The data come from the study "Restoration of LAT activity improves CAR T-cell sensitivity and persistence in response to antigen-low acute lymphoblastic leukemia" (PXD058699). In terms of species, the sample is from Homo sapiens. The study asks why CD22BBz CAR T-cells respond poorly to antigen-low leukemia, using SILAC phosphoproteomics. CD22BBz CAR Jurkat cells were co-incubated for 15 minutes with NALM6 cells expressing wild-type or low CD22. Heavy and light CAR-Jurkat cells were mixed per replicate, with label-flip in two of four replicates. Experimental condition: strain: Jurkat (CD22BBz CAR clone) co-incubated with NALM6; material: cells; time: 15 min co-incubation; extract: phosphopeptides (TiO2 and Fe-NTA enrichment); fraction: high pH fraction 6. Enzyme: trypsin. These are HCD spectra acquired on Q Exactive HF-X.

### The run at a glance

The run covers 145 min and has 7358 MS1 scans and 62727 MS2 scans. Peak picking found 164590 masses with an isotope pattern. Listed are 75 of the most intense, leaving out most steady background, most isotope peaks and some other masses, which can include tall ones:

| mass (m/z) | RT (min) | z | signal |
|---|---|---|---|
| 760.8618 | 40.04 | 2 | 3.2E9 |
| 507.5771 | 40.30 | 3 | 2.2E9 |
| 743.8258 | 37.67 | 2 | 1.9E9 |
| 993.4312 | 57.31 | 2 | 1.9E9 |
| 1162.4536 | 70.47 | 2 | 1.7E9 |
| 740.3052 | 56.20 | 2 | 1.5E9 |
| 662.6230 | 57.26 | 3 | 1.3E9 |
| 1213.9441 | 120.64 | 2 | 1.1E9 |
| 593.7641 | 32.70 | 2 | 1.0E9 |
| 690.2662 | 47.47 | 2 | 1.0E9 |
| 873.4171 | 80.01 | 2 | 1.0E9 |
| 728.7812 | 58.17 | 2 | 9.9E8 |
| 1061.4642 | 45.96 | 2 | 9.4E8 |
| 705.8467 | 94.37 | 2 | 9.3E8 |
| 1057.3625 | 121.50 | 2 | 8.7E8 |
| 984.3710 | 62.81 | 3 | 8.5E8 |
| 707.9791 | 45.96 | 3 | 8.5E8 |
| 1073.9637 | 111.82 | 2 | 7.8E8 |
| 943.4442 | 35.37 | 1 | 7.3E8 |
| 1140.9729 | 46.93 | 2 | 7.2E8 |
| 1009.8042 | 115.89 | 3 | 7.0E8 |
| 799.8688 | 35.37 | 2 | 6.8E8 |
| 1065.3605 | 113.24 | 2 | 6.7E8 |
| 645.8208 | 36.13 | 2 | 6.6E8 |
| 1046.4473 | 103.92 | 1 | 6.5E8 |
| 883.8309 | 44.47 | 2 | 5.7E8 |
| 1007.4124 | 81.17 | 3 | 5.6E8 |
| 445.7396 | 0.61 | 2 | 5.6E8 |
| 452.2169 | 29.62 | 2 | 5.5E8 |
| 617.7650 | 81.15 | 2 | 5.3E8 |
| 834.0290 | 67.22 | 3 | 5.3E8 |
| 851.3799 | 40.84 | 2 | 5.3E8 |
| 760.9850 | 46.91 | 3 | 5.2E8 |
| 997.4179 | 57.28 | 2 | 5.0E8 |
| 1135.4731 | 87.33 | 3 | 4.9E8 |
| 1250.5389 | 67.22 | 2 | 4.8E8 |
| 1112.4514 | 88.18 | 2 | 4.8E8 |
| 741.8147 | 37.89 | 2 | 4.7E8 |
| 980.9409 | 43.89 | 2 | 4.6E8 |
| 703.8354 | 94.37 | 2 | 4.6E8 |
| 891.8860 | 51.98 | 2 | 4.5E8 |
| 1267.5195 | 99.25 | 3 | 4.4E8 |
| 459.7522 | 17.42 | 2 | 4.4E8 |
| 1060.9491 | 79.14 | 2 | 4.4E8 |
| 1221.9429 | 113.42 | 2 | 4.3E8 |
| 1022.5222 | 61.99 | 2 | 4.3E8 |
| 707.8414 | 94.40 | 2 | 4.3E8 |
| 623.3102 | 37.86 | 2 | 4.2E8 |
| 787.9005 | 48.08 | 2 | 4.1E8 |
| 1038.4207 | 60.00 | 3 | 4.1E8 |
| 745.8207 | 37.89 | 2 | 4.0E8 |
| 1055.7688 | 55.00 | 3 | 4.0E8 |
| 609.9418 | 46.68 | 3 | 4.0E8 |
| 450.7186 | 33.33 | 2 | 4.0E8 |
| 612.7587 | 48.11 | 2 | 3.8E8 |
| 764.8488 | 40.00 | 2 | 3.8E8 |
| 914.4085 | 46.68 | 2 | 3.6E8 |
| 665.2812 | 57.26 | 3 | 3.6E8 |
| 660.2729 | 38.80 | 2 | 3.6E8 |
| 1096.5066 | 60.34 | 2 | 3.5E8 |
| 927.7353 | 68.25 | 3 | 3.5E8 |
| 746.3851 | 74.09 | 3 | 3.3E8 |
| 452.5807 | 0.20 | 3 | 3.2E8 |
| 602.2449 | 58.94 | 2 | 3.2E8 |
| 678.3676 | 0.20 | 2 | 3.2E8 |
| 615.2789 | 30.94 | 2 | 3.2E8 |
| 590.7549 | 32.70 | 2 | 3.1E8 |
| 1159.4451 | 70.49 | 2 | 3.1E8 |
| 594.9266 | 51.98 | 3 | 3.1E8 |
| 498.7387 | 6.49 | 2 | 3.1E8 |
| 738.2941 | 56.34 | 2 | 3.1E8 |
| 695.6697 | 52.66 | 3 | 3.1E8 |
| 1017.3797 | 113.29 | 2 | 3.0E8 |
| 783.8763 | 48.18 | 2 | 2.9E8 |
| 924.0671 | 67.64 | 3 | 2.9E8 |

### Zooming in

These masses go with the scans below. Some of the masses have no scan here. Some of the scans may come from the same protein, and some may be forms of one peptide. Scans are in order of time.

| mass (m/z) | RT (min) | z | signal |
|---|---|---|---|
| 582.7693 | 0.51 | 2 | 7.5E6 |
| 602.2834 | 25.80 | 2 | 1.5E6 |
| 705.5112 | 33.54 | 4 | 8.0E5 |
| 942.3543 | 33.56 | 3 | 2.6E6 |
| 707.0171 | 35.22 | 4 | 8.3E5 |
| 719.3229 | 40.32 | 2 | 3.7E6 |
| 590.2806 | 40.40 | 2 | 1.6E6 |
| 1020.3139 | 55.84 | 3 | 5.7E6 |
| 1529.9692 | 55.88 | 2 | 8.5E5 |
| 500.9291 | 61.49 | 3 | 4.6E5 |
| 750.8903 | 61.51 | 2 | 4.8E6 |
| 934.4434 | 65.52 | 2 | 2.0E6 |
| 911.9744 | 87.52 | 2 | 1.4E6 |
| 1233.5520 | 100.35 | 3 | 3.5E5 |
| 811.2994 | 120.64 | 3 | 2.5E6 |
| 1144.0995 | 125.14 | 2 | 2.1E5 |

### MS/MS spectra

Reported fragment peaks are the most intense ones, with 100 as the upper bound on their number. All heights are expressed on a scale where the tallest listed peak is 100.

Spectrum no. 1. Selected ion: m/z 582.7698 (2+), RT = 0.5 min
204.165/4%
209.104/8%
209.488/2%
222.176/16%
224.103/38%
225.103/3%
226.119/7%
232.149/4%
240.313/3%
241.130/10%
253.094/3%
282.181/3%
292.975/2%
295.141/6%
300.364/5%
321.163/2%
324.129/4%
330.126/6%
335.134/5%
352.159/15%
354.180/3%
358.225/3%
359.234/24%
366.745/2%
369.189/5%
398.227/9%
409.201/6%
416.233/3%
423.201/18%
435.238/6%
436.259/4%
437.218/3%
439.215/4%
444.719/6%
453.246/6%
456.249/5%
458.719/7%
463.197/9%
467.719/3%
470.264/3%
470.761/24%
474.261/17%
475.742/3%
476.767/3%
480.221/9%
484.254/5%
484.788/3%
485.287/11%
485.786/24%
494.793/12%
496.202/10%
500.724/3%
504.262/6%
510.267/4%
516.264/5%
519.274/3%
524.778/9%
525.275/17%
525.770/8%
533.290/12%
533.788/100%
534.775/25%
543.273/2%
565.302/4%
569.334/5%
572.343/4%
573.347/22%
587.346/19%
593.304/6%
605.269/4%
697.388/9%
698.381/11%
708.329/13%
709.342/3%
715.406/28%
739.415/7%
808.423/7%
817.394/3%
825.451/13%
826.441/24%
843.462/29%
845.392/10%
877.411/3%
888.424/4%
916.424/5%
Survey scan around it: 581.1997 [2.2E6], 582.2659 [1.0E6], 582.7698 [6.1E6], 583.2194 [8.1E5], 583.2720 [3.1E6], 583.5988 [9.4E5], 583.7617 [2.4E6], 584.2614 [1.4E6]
Potential peptides:
1) GS(ph)PQQIDHAK(+4), probability 99%
Protein: Far upstream element-binding protein 2 (KHSRP, Q92945)
Annotation:
y2	222.176
y3	359.234
y4	474.261
y5	587.346
y6	715.406
y7	843.462
y8++	470.761
y2-H2O	204.165
y4-H2O	456.249
y5-H2O	569.334
y6-H2O	697.388
y6-NH3	698.381
y7-H2O	825.451
y7-NH3	826.441
b3-H3PO4	224.103
b4-H3PO4	352.159
b5-H3PO4	480.221
b6-H3PO4	593.304
b7-H3PO4	708.329
b8-H3PO4	845.392
b8-H3PO4++	423.201
b9-H3PO4	916.424
b9-H3PO4++	458.719
parent-H3PO4++	533.788
int HA	209.104
int PQ	226.119
int DH	253.094
int DHA	324.129
int PQQ	354.180
int IDHA	437.218

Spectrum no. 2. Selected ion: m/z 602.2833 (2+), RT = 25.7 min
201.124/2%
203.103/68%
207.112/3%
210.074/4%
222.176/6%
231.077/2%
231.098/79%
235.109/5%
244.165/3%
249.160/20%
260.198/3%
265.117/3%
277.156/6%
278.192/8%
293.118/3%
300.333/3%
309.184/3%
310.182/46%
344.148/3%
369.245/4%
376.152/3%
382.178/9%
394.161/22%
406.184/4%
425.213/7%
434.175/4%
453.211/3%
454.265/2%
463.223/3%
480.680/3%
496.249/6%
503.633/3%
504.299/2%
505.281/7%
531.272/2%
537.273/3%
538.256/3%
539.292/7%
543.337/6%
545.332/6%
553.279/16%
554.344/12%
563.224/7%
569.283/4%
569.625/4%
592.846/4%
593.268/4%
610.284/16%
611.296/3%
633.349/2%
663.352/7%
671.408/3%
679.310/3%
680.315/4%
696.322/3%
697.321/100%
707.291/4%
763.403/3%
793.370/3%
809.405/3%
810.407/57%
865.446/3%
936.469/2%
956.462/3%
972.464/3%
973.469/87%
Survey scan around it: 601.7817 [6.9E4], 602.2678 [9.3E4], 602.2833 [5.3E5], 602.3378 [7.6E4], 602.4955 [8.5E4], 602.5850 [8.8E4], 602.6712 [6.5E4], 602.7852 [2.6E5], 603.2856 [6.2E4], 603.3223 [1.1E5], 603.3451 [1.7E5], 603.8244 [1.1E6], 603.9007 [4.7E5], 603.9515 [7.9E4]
Potential peptides:
1) TEYLSNADER(+6), probability 99%
Protein: Cytoplasmic dynein 1 heavy chain 1 (DYNC1H1, Q14204)
Annotation:
y2	310.182
y3	425.213
y4	496.249
y5	610.284
y6	697.321
y7	810.407
y8	973.469
b2	231.098
b3	394.161
y6-H2O	679.310
b3-H2O	376.152
a2	203.103
int LS	201.124
int YL-CO	249.160
int YL	277.156

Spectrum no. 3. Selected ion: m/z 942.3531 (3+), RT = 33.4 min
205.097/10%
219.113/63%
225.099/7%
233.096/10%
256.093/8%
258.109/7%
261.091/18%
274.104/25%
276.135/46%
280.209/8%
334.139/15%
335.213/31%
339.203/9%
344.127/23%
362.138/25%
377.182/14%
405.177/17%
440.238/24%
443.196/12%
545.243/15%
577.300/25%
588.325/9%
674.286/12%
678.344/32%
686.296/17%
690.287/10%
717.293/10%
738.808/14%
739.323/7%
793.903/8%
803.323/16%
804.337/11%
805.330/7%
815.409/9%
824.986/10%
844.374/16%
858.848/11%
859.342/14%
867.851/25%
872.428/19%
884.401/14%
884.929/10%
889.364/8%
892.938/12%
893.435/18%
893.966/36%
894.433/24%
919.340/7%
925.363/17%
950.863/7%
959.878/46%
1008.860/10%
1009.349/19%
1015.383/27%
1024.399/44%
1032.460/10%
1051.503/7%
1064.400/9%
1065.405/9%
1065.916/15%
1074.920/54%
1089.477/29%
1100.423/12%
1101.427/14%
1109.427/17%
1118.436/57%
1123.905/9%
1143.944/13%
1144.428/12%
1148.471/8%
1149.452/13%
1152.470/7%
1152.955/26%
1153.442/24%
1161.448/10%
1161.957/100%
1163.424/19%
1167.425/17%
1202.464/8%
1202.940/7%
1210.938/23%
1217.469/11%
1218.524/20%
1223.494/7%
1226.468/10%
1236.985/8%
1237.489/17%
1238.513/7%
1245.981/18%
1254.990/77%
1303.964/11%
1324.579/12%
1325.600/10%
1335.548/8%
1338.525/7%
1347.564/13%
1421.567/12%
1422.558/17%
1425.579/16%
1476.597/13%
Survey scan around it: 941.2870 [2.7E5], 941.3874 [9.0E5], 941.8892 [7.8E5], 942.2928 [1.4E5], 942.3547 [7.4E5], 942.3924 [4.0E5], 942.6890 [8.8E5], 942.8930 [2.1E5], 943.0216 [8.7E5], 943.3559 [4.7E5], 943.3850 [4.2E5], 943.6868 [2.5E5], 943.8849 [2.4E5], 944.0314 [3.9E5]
Potential peptides:
1) AFGESSTES(ph)DEEEEEGC(cam)GHTHC(cam)VR(+6), probability 99%
Protein: E3 ubiquitin-protein ligase PPP1R11 (PPP1R11, O60927)
Annotation:
y2	280.209
y3	440.238
y4	577.300
y5	678.344
y6	815.409
y7	872.428
y8	1032.460
y9	1089.477
y9++	545.243
y10	1218.524
y11	1347.564
y11++	674.286
y12	1476.597
y12++	738.808
y13++	803.323
y14++	867.851
y15++	925.363
y16++	1008.860
y18++	1123.905
y19++	1167.425
y20++	1210.938
y22++	1303.964
b2	219.113
b3	276.135
b4	405.177
y14-H2O++	858.848
y14-NH3++	859.342
y16-H3PO4++	959.878
y17-H3PO4++	1024.399
y18-H3PO4++	1074.920
y19-H3PO4++	1118.436
y20-H3PO4++	1161.957
y21-H3PO4++	1226.468
y22-H3PO4++	1254.990
b21-H3PO4++	1144.428
a4	377.182
int FG	205.097
int GES-H2O	256.093
int GES	274.104
int FGE	334.139

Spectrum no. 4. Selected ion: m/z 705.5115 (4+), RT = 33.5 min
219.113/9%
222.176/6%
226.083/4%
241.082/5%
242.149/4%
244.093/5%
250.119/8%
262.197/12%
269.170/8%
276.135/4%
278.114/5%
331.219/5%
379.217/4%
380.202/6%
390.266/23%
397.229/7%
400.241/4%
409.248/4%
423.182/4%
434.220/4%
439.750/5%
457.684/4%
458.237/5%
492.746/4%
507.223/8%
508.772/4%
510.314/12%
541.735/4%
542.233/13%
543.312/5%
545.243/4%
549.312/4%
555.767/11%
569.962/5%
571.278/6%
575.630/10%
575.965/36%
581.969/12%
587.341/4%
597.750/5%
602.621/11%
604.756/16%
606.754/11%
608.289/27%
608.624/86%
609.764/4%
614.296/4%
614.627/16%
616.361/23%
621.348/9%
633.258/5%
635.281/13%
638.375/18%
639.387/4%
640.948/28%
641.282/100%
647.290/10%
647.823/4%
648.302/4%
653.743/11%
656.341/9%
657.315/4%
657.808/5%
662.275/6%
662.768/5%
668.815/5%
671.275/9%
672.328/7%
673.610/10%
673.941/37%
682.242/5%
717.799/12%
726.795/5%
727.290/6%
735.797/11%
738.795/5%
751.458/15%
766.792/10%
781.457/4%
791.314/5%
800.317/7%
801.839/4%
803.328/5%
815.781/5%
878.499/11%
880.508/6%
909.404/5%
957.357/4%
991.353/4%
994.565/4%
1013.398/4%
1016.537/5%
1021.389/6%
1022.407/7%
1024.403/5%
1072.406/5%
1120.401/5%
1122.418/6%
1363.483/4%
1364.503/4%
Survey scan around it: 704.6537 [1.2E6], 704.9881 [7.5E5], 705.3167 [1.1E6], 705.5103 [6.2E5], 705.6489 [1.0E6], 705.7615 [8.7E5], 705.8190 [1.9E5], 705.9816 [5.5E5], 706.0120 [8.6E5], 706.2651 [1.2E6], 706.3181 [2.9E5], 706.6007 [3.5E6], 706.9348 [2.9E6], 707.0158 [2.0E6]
Potential peptides:
1) AFGESSTES(ph)DEEEEEGC(cam)GHTHC(cam)VR, probability 50%
2) AFGESS(ph)TESDEEEEEGC(cam)GHTHC(cam)VR, probability 20%
3) AFGES(ph)STESDEEEEEGC(cam)GHTHC(cam)VR, probability 15%
4) AFGESST(ph)ESDEEEEEGC(cam)GHTHC(cam)VR, probability 5%
The fragments leave the site open.
Protein: E3 ubiquitin-protein ligase PPP1R11 (PPP1R11, O60927)
Annotation for the first candidate:
y3	434.220
y4	571.278
y5	672.328
y9++	542.233
y10++	606.754
y11++	671.275
y12++	735.797
y13++	800.317
b2	219.113
b3	276.135
y10-H2O++	597.750
y11-NH3++	662.768
y12-H2O++	726.795
y12-NH3++	727.290
y17-H3PO4++	1021.389
b7-H2O	662.275
b8-H2O	791.314
b11-H3PO4	1122.418

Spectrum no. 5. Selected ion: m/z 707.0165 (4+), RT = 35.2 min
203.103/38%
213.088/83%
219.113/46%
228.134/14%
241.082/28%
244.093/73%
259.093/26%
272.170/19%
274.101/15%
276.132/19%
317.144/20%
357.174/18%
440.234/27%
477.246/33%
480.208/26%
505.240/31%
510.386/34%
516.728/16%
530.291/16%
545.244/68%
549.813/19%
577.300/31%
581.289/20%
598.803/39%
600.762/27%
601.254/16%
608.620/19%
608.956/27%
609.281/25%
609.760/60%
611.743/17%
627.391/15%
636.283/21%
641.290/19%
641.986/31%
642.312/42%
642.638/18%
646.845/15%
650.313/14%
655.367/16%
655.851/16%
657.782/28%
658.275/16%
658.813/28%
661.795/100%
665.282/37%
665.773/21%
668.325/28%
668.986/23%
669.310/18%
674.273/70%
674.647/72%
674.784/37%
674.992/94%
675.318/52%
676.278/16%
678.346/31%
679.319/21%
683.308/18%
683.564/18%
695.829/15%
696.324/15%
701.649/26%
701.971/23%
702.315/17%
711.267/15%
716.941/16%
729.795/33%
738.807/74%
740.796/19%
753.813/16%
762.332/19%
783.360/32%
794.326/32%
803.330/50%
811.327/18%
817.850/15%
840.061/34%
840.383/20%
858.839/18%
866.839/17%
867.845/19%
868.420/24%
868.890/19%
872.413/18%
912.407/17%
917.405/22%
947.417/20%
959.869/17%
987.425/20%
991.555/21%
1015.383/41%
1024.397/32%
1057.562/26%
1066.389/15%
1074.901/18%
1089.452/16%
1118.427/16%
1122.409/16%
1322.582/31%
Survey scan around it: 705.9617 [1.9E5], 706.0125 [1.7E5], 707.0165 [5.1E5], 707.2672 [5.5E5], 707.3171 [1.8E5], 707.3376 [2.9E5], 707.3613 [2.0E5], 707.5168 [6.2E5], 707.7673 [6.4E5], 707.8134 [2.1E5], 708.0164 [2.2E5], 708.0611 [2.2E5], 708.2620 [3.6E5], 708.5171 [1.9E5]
Same neutral mass as scan 3, in a different charge state, but 2 min later. Shared peaks include that scan's y4, y5, y7, y9++, y11++, y12++, y13++ and y14++.
Potential peptides:
1) AFGESSTES(ph)DEEEEEGC(cam)GHTHC(cam)VR(+6), probability 90%
Protein: E3 ubiquitin-protein ligase PPP1R11 (PPP1R11, O60927)
Annotation:
y3	440.234
y4	577.300
y5	678.346
y7	872.413
y8++	516.728
y9++	545.244
y10++	609.760
y11++	674.273
y12++	738.807
y13++	803.330
y14++	867.845
b2	219.113
b3	276.132
y10-H2O++	600.762
y10-NH3++	601.254
y11-H2O++	665.282
y11-NH3++	665.773
y12-H2O++	729.795
y13-H2O++	794.326
y14-H2O++	858.839
y16-H3PO4++	959.869
y17-H3PO4++	1024.397
y18-H3PO4++	1074.901
y19-H3PO4++	1118.427
b11-H3PO4	1122.409
int GES	274.101

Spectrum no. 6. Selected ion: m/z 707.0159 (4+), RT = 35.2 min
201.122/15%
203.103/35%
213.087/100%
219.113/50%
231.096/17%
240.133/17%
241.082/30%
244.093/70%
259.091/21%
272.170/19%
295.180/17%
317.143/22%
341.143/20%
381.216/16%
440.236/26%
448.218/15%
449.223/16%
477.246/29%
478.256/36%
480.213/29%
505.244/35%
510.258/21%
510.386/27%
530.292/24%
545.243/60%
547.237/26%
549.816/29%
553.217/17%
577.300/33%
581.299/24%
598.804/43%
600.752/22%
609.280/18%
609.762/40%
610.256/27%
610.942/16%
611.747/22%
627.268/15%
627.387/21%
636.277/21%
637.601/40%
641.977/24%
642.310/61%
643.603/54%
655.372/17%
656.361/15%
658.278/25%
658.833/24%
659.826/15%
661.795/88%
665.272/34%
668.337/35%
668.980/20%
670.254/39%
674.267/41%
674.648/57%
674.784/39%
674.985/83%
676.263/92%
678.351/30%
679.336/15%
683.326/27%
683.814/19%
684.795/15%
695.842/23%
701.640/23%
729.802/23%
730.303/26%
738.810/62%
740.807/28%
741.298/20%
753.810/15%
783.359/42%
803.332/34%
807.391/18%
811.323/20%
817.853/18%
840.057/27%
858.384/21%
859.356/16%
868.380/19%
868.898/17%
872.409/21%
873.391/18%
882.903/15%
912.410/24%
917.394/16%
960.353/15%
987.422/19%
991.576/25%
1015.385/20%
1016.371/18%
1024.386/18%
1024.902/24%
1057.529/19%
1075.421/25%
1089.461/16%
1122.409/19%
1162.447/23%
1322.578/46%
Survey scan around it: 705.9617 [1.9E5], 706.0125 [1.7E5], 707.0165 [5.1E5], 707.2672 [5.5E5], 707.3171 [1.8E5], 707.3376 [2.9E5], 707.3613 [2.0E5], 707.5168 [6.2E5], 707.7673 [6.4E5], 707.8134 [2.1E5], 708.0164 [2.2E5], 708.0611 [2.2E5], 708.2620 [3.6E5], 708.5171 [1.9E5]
Potential peptides:
1) AFGESSTES(ph)DEEEEEGC(cam)GHTHC(cam)VR(+6), probability 40%
2) AFGES(ph)STESDEEEEEGC(cam)GHTHC(cam)VR(+6), probability 20%
3) AFGESS(ph)TESDEEEEEGC(cam)GHTHC(cam)VR(+6), probability 15%
4) AFGESST(ph)ESDEEEEEGC(cam)GHTHC(cam)VR(+6), probability 10%
The fragments leave the site open.
Protein: E3 ubiquitin-protein ligase PPP1R11 (PPP1R11, O60927)
Annotation for the first candidate:
y3	440.236
y4	577.300
y5	678.351
y7	872.409
y9	1089.461
y9++	545.243
y10++	609.762
y12++	738.810
y13++	803.332
b2	219.113
y10-H2O++	600.752
y11-H2O++	665.272
y12-H2O++	729.802
y12-NH3++	730.303
y17-H3PO4++	1024.386
b11-H3PO4	1122.409

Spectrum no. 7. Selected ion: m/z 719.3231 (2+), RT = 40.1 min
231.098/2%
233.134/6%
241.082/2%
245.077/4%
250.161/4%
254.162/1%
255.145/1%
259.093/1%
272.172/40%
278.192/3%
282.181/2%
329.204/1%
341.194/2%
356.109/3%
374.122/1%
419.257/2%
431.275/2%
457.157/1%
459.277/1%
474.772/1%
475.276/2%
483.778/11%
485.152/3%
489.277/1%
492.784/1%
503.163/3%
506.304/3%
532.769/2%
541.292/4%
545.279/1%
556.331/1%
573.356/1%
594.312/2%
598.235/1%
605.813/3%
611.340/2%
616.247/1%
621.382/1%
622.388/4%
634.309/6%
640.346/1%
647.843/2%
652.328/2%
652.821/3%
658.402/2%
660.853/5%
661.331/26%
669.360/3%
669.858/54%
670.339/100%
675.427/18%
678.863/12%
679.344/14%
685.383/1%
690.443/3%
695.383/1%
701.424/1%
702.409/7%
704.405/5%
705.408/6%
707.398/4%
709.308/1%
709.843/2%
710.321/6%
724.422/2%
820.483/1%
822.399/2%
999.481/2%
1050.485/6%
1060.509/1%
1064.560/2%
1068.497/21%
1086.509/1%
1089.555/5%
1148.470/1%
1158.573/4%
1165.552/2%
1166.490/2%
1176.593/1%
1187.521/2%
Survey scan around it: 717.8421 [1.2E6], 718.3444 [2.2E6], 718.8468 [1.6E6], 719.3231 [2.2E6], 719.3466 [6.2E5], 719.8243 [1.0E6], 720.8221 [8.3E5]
Potential peptides:
1) EEDEILNRS(ph)PR, probability 99%
Protein: Calnexin (CANX, P27824)
Annotation:
y2	272.172
y5	709.308
y6	822.399
y8++	532.769
b2	259.093
b3	374.122
b4	503.163
b5	616.247
b8	999.481
b9	1166.490
y2-H2O	254.162
y2-NH3	255.145
y3-H3PO4	341.194
y5-H3PO4	611.340
y6-H3PO4	724.422
y7-H3PO4++	419.257
y8-H3PO4++	483.778
y9-H3PO4++	541.292
y10-H3PO4++	605.813
b2-H2O	241.082
b3-H2O	356.109
b4-H2O	485.152
b5-H2O	598.235
b9-H3PO4	1068.497
b9-H2O	1148.470
b10-H3PO4	1165.552
a2	231.098
parent-H3PO4++	670.339
parent-H2O++	710.321
int ED	245.077

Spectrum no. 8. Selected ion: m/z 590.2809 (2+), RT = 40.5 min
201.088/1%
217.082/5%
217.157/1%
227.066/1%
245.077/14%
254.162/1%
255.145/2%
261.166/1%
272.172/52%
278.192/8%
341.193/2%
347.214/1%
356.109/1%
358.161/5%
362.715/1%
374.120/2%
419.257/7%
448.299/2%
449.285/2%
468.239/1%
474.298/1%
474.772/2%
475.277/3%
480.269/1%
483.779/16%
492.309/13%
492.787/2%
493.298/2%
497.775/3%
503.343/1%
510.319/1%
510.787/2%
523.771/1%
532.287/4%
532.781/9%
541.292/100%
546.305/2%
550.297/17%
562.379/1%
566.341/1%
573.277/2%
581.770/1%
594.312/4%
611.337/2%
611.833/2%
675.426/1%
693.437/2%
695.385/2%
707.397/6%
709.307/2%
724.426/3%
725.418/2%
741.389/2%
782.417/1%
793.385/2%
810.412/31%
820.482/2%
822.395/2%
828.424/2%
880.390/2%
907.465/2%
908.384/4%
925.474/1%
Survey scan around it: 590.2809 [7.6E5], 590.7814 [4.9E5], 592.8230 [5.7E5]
Against scan 7, the neutral mass is about 258.08 Da lighter. Shared peaks include scan 7's y2, y5 and y6. Shifted by that mass: that scan's b4 to 245.077 (b2 here), b5 to 358.161 (b3 here), b8 to 741.389 (b6 here).
Potential peptides:
1) DEILNRS(ph)PR, probability 99%
Protein: Calnexin (CANX, P27824)
Annotation:
y2	272.172
y5	709.307
y6	822.395
y7++	468.239
b2	245.077
b3	358.161
b6	741.389
b7	908.384
y2-H2O	254.162
y2-NH3	255.145
y3-H3PO4	341.193
y5-H3PO4	611.337
y6-H3PO4	724.426
y6-H3PO4++	362.715
y7-H3PO4++	419.257
y8-H3PO4++	483.779
b2-H2O	227.066
b7-H3PO4	810.412
b8-H3PO4	907.465
a2	217.082
a7	880.390
parent-H3PO4++	541.292
parent-NH3++	581.770

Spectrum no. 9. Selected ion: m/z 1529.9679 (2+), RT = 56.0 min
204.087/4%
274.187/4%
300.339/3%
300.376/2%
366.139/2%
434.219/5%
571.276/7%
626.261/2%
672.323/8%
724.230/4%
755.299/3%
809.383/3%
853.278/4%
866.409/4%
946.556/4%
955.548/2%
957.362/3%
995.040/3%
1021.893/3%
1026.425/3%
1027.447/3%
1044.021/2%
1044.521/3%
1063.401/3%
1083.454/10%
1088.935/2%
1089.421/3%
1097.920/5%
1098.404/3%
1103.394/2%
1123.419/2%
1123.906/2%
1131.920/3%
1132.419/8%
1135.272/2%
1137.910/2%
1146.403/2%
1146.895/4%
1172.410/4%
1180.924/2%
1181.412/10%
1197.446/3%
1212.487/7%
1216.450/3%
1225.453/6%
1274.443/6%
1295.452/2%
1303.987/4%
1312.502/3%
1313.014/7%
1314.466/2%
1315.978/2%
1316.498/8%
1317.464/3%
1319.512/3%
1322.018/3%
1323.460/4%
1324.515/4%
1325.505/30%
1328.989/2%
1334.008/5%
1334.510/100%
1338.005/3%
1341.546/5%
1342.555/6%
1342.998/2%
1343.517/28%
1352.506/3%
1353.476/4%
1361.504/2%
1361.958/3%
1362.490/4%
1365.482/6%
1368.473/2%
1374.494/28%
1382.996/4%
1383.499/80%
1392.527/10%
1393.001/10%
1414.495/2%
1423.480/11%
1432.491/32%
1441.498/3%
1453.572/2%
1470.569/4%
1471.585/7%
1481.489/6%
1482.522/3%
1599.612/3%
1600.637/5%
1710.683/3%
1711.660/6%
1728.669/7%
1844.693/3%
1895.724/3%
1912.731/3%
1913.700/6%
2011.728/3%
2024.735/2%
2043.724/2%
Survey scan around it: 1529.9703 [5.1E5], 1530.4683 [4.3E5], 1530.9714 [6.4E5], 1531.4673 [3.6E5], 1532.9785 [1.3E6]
Potential peptides:
1) AFGES(ph)S(ph)T(ph)ES(ph)DEEEEEGC(cam)GHTHC(cam)VR, probability 75%
Protein: E3 ubiquitin-protein ligase PPP1R11 (PPP1R11, O60927), if the peptide is right
Annotation:
y2	274.187
y3	434.219
y4	571.276
y5	672.323
y6	809.383
y7	866.409
y8	1026.425
y9	1083.454
y10	1212.487
y11	1341.546
y12	1470.569
y13	1599.612
y14	1728.669
y11-NH3	1324.515
y12-NH3	1453.572
y14-H2O	1710.683
y14-NH3	1711.660
y16-H3PO4	1912.731
y11 13C	1342.555

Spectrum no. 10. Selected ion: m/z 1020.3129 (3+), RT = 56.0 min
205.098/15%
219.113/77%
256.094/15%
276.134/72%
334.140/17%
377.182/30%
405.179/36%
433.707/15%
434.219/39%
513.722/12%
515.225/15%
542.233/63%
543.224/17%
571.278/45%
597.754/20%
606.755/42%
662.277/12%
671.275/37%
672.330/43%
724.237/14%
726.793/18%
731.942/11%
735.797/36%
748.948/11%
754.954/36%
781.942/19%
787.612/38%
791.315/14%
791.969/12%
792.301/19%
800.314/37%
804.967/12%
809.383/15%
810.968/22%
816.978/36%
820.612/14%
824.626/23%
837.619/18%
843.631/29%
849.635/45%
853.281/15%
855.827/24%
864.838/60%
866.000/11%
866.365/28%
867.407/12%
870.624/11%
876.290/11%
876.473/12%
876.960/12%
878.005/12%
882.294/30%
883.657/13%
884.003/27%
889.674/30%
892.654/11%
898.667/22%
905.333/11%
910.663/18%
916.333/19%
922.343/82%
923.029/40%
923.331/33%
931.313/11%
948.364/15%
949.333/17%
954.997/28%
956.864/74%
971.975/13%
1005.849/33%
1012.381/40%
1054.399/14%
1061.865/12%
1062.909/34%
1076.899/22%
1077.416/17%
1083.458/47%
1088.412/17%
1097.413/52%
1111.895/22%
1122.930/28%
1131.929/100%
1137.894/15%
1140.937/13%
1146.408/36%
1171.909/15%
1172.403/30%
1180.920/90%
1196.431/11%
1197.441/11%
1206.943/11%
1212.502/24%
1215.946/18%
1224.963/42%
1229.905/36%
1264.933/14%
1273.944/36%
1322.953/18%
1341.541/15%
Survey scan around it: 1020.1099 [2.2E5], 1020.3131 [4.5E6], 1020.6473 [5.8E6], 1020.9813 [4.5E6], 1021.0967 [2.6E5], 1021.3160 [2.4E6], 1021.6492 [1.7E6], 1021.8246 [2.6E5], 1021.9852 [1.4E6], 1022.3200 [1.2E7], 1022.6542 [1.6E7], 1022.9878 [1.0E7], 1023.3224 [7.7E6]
Compared with scan 3, the neutral mass is about 233.88 Da heavier. The peaks in common include that scan's b2, b3 and b4.
Potential peptides:
1) AFGES(ph)S(ph)T(ph)ES(ph)DEEEEEGC(cam)GHTHC(cam)VR, probability 98%
Protein: E3 ubiquitin-protein ligase PPP1R11 (PPP1R11, O60927)
Annotation:
y3	434.219
y4	571.278
y5	672.330
y6	809.383
y7++	433.707
y8++	513.722
y9	1083.458
y9++	542.233
y10	1212.502
y10++	606.755
y11	1341.541
y11++	671.275
y12++	735.797
y13++	800.314
y14++	864.838
y16++	1005.849
b2	219.113
b3	276.134
b4	405.179
y10-H2O++	597.754
y12-H2O++	726.793
y13-H2O++	791.315
y14-H2O++	855.827
y16-H3PO4++	956.864
y17-NH3++	1061.865
y18-H3PO4++	1111.895
a4	377.182
int FGE	334.140

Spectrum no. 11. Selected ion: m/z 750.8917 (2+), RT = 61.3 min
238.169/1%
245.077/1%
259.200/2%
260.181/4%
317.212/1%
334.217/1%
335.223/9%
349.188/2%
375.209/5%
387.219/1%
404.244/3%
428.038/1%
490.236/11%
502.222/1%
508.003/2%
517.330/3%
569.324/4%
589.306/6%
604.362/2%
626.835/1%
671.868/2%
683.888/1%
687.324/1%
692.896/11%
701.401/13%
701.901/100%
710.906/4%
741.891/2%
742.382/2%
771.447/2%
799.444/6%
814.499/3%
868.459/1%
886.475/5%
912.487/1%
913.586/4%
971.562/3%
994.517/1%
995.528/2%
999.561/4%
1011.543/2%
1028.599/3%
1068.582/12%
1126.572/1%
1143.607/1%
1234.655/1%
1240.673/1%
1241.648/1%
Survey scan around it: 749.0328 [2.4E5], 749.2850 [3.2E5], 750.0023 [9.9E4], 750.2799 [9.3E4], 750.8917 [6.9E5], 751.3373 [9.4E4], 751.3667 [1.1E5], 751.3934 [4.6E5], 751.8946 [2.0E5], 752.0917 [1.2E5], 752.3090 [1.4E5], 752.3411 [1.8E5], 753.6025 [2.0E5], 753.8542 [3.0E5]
Potential peptides:
1) R(+6)PDDVPLSLS(ph)PSK(+4), probability 99%
Protein: Leucine-rich repeat and WD repeat-containing protein 1 (LRWD1, Q9UFC0)
Annotation:
y2	238.169
y3	335.223
y4	502.222
y9	1011.543
y10	1126.572
b2	260.181
b3	375.209
b4	490.236
b5	589.306
b7	799.444
b8	886.475
b9	999.561
y3-H2O	317.212
y4-H3PO4	404.244
y5-H3PO4	517.330
y6-H3PO4	604.362
y8-H3PO4	814.499
y9-NH3	994.517
y10-H3PO4	1028.599
y12-H3PO4	1240.673
b8-H2O	868.459
b10-H3PO4	1068.582
b12-H3PO4++	626.835
a7	771.447
a9	971.562
parent-H3PO4++	701.901
parent-H2O++	741.891
parent-NH3++	742.382

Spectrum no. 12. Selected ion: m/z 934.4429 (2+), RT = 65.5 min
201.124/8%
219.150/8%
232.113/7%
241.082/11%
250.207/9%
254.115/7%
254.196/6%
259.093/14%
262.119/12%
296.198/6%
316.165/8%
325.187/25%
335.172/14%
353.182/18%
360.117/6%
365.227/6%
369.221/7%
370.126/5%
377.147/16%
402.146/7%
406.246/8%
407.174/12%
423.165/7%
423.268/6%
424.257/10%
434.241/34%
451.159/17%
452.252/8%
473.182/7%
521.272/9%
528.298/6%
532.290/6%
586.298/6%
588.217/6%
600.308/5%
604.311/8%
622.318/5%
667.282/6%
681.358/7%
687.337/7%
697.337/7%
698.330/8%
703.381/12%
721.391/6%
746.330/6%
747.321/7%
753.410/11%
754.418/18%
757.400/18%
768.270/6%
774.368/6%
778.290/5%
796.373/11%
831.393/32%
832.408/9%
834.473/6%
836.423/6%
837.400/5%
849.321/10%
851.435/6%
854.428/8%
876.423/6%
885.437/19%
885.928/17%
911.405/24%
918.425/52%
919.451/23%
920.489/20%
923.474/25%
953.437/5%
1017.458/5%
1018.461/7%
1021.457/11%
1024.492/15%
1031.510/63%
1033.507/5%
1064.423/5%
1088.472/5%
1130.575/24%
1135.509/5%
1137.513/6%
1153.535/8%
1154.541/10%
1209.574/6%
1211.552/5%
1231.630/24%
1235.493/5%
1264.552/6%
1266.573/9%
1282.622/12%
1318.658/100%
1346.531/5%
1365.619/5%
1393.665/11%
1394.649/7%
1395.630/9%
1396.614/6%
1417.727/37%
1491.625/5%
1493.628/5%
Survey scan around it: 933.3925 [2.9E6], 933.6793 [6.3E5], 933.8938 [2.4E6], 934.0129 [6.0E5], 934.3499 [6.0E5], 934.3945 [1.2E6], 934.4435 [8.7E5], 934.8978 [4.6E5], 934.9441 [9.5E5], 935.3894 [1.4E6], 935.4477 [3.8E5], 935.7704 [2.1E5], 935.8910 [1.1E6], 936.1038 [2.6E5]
Potential peptides:
1) SS(ph)PVVSTVLSGSSGSSSTR(+6), probability 85%
2) S(ph)SPVVSTVLSGSSGSSSTR(+6), probability 15%
The fragments leave the site open.
Protein: Protein transport protein Sec24B (SEC24B, O95487)
Annotation for the first candidate:
y3	369.221
y6	600.308
y7	687.337
y8	774.368
y9	831.393
y10	918.425
y11	1031.510
y12	1130.575
y13	1231.630
y14	1318.658
y15	1417.727
b4	451.159
b3-H3PO4	254.115
b4-H3PO4	353.182
b5-H3PO4	452.252
a4	423.165
int PVV	296.198

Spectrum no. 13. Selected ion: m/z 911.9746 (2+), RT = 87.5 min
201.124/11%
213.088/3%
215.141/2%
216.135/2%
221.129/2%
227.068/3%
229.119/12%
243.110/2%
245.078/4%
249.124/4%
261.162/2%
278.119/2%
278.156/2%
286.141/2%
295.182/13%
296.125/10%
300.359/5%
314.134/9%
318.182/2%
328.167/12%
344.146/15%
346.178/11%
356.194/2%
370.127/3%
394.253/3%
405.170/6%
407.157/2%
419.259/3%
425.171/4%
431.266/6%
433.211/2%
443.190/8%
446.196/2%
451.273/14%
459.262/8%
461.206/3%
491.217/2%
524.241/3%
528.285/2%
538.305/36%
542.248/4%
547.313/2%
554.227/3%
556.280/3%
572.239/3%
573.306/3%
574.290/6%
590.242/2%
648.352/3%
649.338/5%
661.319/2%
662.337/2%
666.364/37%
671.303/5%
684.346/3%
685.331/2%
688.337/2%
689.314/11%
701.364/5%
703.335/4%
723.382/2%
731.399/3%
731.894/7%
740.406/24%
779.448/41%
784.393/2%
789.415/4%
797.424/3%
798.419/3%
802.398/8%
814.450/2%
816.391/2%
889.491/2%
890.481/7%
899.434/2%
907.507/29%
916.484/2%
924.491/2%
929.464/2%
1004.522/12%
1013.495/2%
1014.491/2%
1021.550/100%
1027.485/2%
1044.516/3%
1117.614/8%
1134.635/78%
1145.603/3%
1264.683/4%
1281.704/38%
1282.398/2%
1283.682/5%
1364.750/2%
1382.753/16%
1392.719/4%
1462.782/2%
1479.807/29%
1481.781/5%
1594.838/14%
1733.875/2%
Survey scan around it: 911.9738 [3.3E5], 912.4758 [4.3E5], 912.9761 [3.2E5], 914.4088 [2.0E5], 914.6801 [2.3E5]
Potential peptides:
1) VEDPTFLNQLQSGVNR(+6), probability 99%
Protein: Cytoplasmic dynein 1 heavy chain 1 (DYNC1H1, Q14204)
Annotation:
y2	295.182
y3	394.253
y4	451.273
y5	538.305
y6	666.364
y7	779.448
y8	907.507
y9	1021.550
y10	1134.635
y11	1281.704
y12	1382.753
y13	1479.807
y13++	740.406
y14	1594.838
b2	229.119
b3	344.146
b5	542.248
b6	689.314
b7	802.398
y2-NH3	278.156
y6-H2O	648.352
y6-NH3	649.338
y8-H2O	889.491
y8-NH3	890.481
y9-NH3	1004.522
y10-NH3	1117.614
y11-NH3	1264.683
y12-H2O	1364.750
y13-NH3	1462.782
y13-H2O++	731.399
y13-NH3++	731.894
b5-H2O	524.241
b6-H2O	671.303
b7-H2O	784.393
b9-NH3	1027.485
a2	201.124
a6	661.319
int DP	213.088
int TF-CO	221.129
int ED-H2O	227.068
int NQ	243.110
int ED	245.078
int TF	249.124
int FL	261.162
int DPT-H2O	296.125
int DPT	314.134
int PTF-H2O	328.167
int PTF	346.178
int LNQ	356.194
int PTFL	459.262
int DPTF	461.206
int PTFLN	573.306
int PTFLNQ	701.364

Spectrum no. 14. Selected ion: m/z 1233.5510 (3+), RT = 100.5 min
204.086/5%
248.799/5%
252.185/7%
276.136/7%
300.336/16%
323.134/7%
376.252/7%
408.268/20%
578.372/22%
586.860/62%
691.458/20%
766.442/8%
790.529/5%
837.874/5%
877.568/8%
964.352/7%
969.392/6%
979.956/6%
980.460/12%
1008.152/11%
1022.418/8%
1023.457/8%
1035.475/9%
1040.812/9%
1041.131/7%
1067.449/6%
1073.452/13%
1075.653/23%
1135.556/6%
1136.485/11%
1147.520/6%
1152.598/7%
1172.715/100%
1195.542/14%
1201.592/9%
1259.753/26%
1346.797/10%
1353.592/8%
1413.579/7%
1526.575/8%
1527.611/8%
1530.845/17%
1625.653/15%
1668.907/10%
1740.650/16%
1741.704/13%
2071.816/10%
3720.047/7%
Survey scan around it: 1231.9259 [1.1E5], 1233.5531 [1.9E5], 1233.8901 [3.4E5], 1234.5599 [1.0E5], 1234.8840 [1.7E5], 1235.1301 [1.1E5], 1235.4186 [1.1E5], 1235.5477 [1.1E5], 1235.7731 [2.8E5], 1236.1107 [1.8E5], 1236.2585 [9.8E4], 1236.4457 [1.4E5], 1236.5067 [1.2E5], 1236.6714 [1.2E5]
Potential peptides:
1) FQTEYSEHC(cam)ETNVDSSSS(ph)PSSSPPTSVLGLGGLR(+6), probability 55%
2) FQTEYSEHC(cam)ETNVDSS(ph)SSPSSSPPTSVLGLGGLR(+6), probability 15%
3) FQTEYSEHC(cam)ETNVDS(ph)SSSPSSSPPTSVLGLGGLR(+6), probability 10%
4) FQTEYSEHC(cam)ETNVDSSS(ph)SPSSSPPTSVLGLGGLR(+6), probability 10%
The fragments leave the site open.
Protein: Dual specificity protein phosphatase 7 (DUSP7, Q16829)
Annotation for the first candidate:
y4	408.268
y6	578.372
y7	691.458
y8	790.529
y9	877.568
y11	1075.653
y12	1172.715
y12++	586.860
y13	1259.753
y14	1346.797
y16	1530.845
b2	276.136
b8	1022.418
b12	1526.575
b13	1625.653
b14	1740.650
y23-NH3++	1135.556

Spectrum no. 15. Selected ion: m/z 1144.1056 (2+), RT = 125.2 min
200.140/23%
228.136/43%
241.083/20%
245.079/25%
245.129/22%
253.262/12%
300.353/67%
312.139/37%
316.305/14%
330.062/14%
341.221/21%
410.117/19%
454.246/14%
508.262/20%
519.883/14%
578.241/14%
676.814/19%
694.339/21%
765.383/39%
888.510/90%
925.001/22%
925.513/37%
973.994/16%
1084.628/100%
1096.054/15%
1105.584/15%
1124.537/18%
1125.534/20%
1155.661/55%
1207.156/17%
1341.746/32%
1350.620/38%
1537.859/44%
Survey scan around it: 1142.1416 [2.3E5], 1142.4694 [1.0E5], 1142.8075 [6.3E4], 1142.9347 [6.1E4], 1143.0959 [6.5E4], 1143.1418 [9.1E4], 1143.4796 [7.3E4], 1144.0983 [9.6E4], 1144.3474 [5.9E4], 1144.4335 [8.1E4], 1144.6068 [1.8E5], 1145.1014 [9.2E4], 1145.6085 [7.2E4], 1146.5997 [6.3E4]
Potential peptides:
1) NILPMT(ph)PVWAPVPNLNADLK(+4), probability 90%
Protein: Protein transport protein Sec24B (SEC24B, O95487)
Annotation:
y8	888.510
y10	1084.628
y11	1155.661
y12	1341.746
y14	1537.859
y17++	973.994
b2	228.136
b3	341.221
y17-H3PO4++	925.001
b10-H3PO4	1105.584
a2	200.140
int PMT(ph)	410.117
int PVWA	454.246

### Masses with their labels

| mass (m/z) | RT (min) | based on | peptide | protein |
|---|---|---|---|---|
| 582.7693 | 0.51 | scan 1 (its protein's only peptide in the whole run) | GS(ph)PQQIDHAK(+4) | KHSRP (rests on one peptide) |
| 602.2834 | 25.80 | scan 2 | TEYLSNADER(+6) | DYNC1H1 |
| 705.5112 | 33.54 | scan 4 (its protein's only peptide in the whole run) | AFGESSTES(ph)DEEEEEGC(cam)GHTHC(cam)VR (site uncertain) | PPP1R11 (rests on one peptide) |
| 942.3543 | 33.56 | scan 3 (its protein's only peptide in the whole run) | AFGESSTES(ph)DEEEEEGC(cam)GHTHC(cam)VR(+6) | PPP1R11 (rests on one peptide) |
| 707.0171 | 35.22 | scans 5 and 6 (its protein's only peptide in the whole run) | AFGESSTES(ph)DEEEEEGC(cam)GHTHC(cam)VR(+6) | PPP1R11 (rests on one peptide) |
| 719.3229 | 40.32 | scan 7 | EEDEILNRS(ph)PR | CANX |
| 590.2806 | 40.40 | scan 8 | DEILNRS(ph)PR | CANX |
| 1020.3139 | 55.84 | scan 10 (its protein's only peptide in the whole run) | AFGES(ph)S(ph)T(ph)ES(ph)DEEEEEGC(cam)GHTHC(cam)VR | PPP1R11 (rests on one peptide) |
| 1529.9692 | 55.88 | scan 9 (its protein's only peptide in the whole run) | AFGES(ph)S(ph)T(ph)ES(ph)DEEEEEGC(cam)GHTHC(cam)VR (uncertain) | PPP1R11, if the peptide is right (rests on one peptide) |
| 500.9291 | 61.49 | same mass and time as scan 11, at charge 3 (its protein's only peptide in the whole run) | R(+6)PDDVPLSLS(ph)PSK(+4) | LRWD1 (rests on one peptide) |
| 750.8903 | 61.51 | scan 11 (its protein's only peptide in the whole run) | R(+6)PDDVPLSLS(ph)PSK(+4) | LRWD1 (rests on one peptide) |
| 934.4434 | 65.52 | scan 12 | SS(ph)PVVSTVLSGSSGSSSTR(+6) (site uncertain) | SEC24B |
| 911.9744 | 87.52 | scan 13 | VEDPTFLNQLQSGVNR(+6) | DYNC1H1 |
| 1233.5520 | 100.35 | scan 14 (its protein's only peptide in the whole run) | FQTEYSEHC(cam)ETNVDSSSS(ph)PSSSPPTSVLGLGGLR(+6) (site uncertain) | DUSP7 (rests on one peptide) |
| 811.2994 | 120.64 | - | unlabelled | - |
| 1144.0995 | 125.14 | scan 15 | NILPMT(ph)PVWAPVPNLNADLK(+4) | SEC24B |

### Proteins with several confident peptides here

- Scans 2 and 13: 2 peptides of Cytoplasmic dynein 1 heavy chain 1 (DYNC1H1, Q14204). These scans cover residues 236-251 and 3550-3559 of its 4646 residues.
- Scans 7 and 8: 2 peptides of Calnexin (CANX, P27824). These scans cover residues 575-585 of its 592 residues.
- Scans 12 and 15: 2 peptides of Protein transport protein Sec24B (SEC24B, O95487). These scans cover residues 310-328 and 532-551 of its 1268 residues.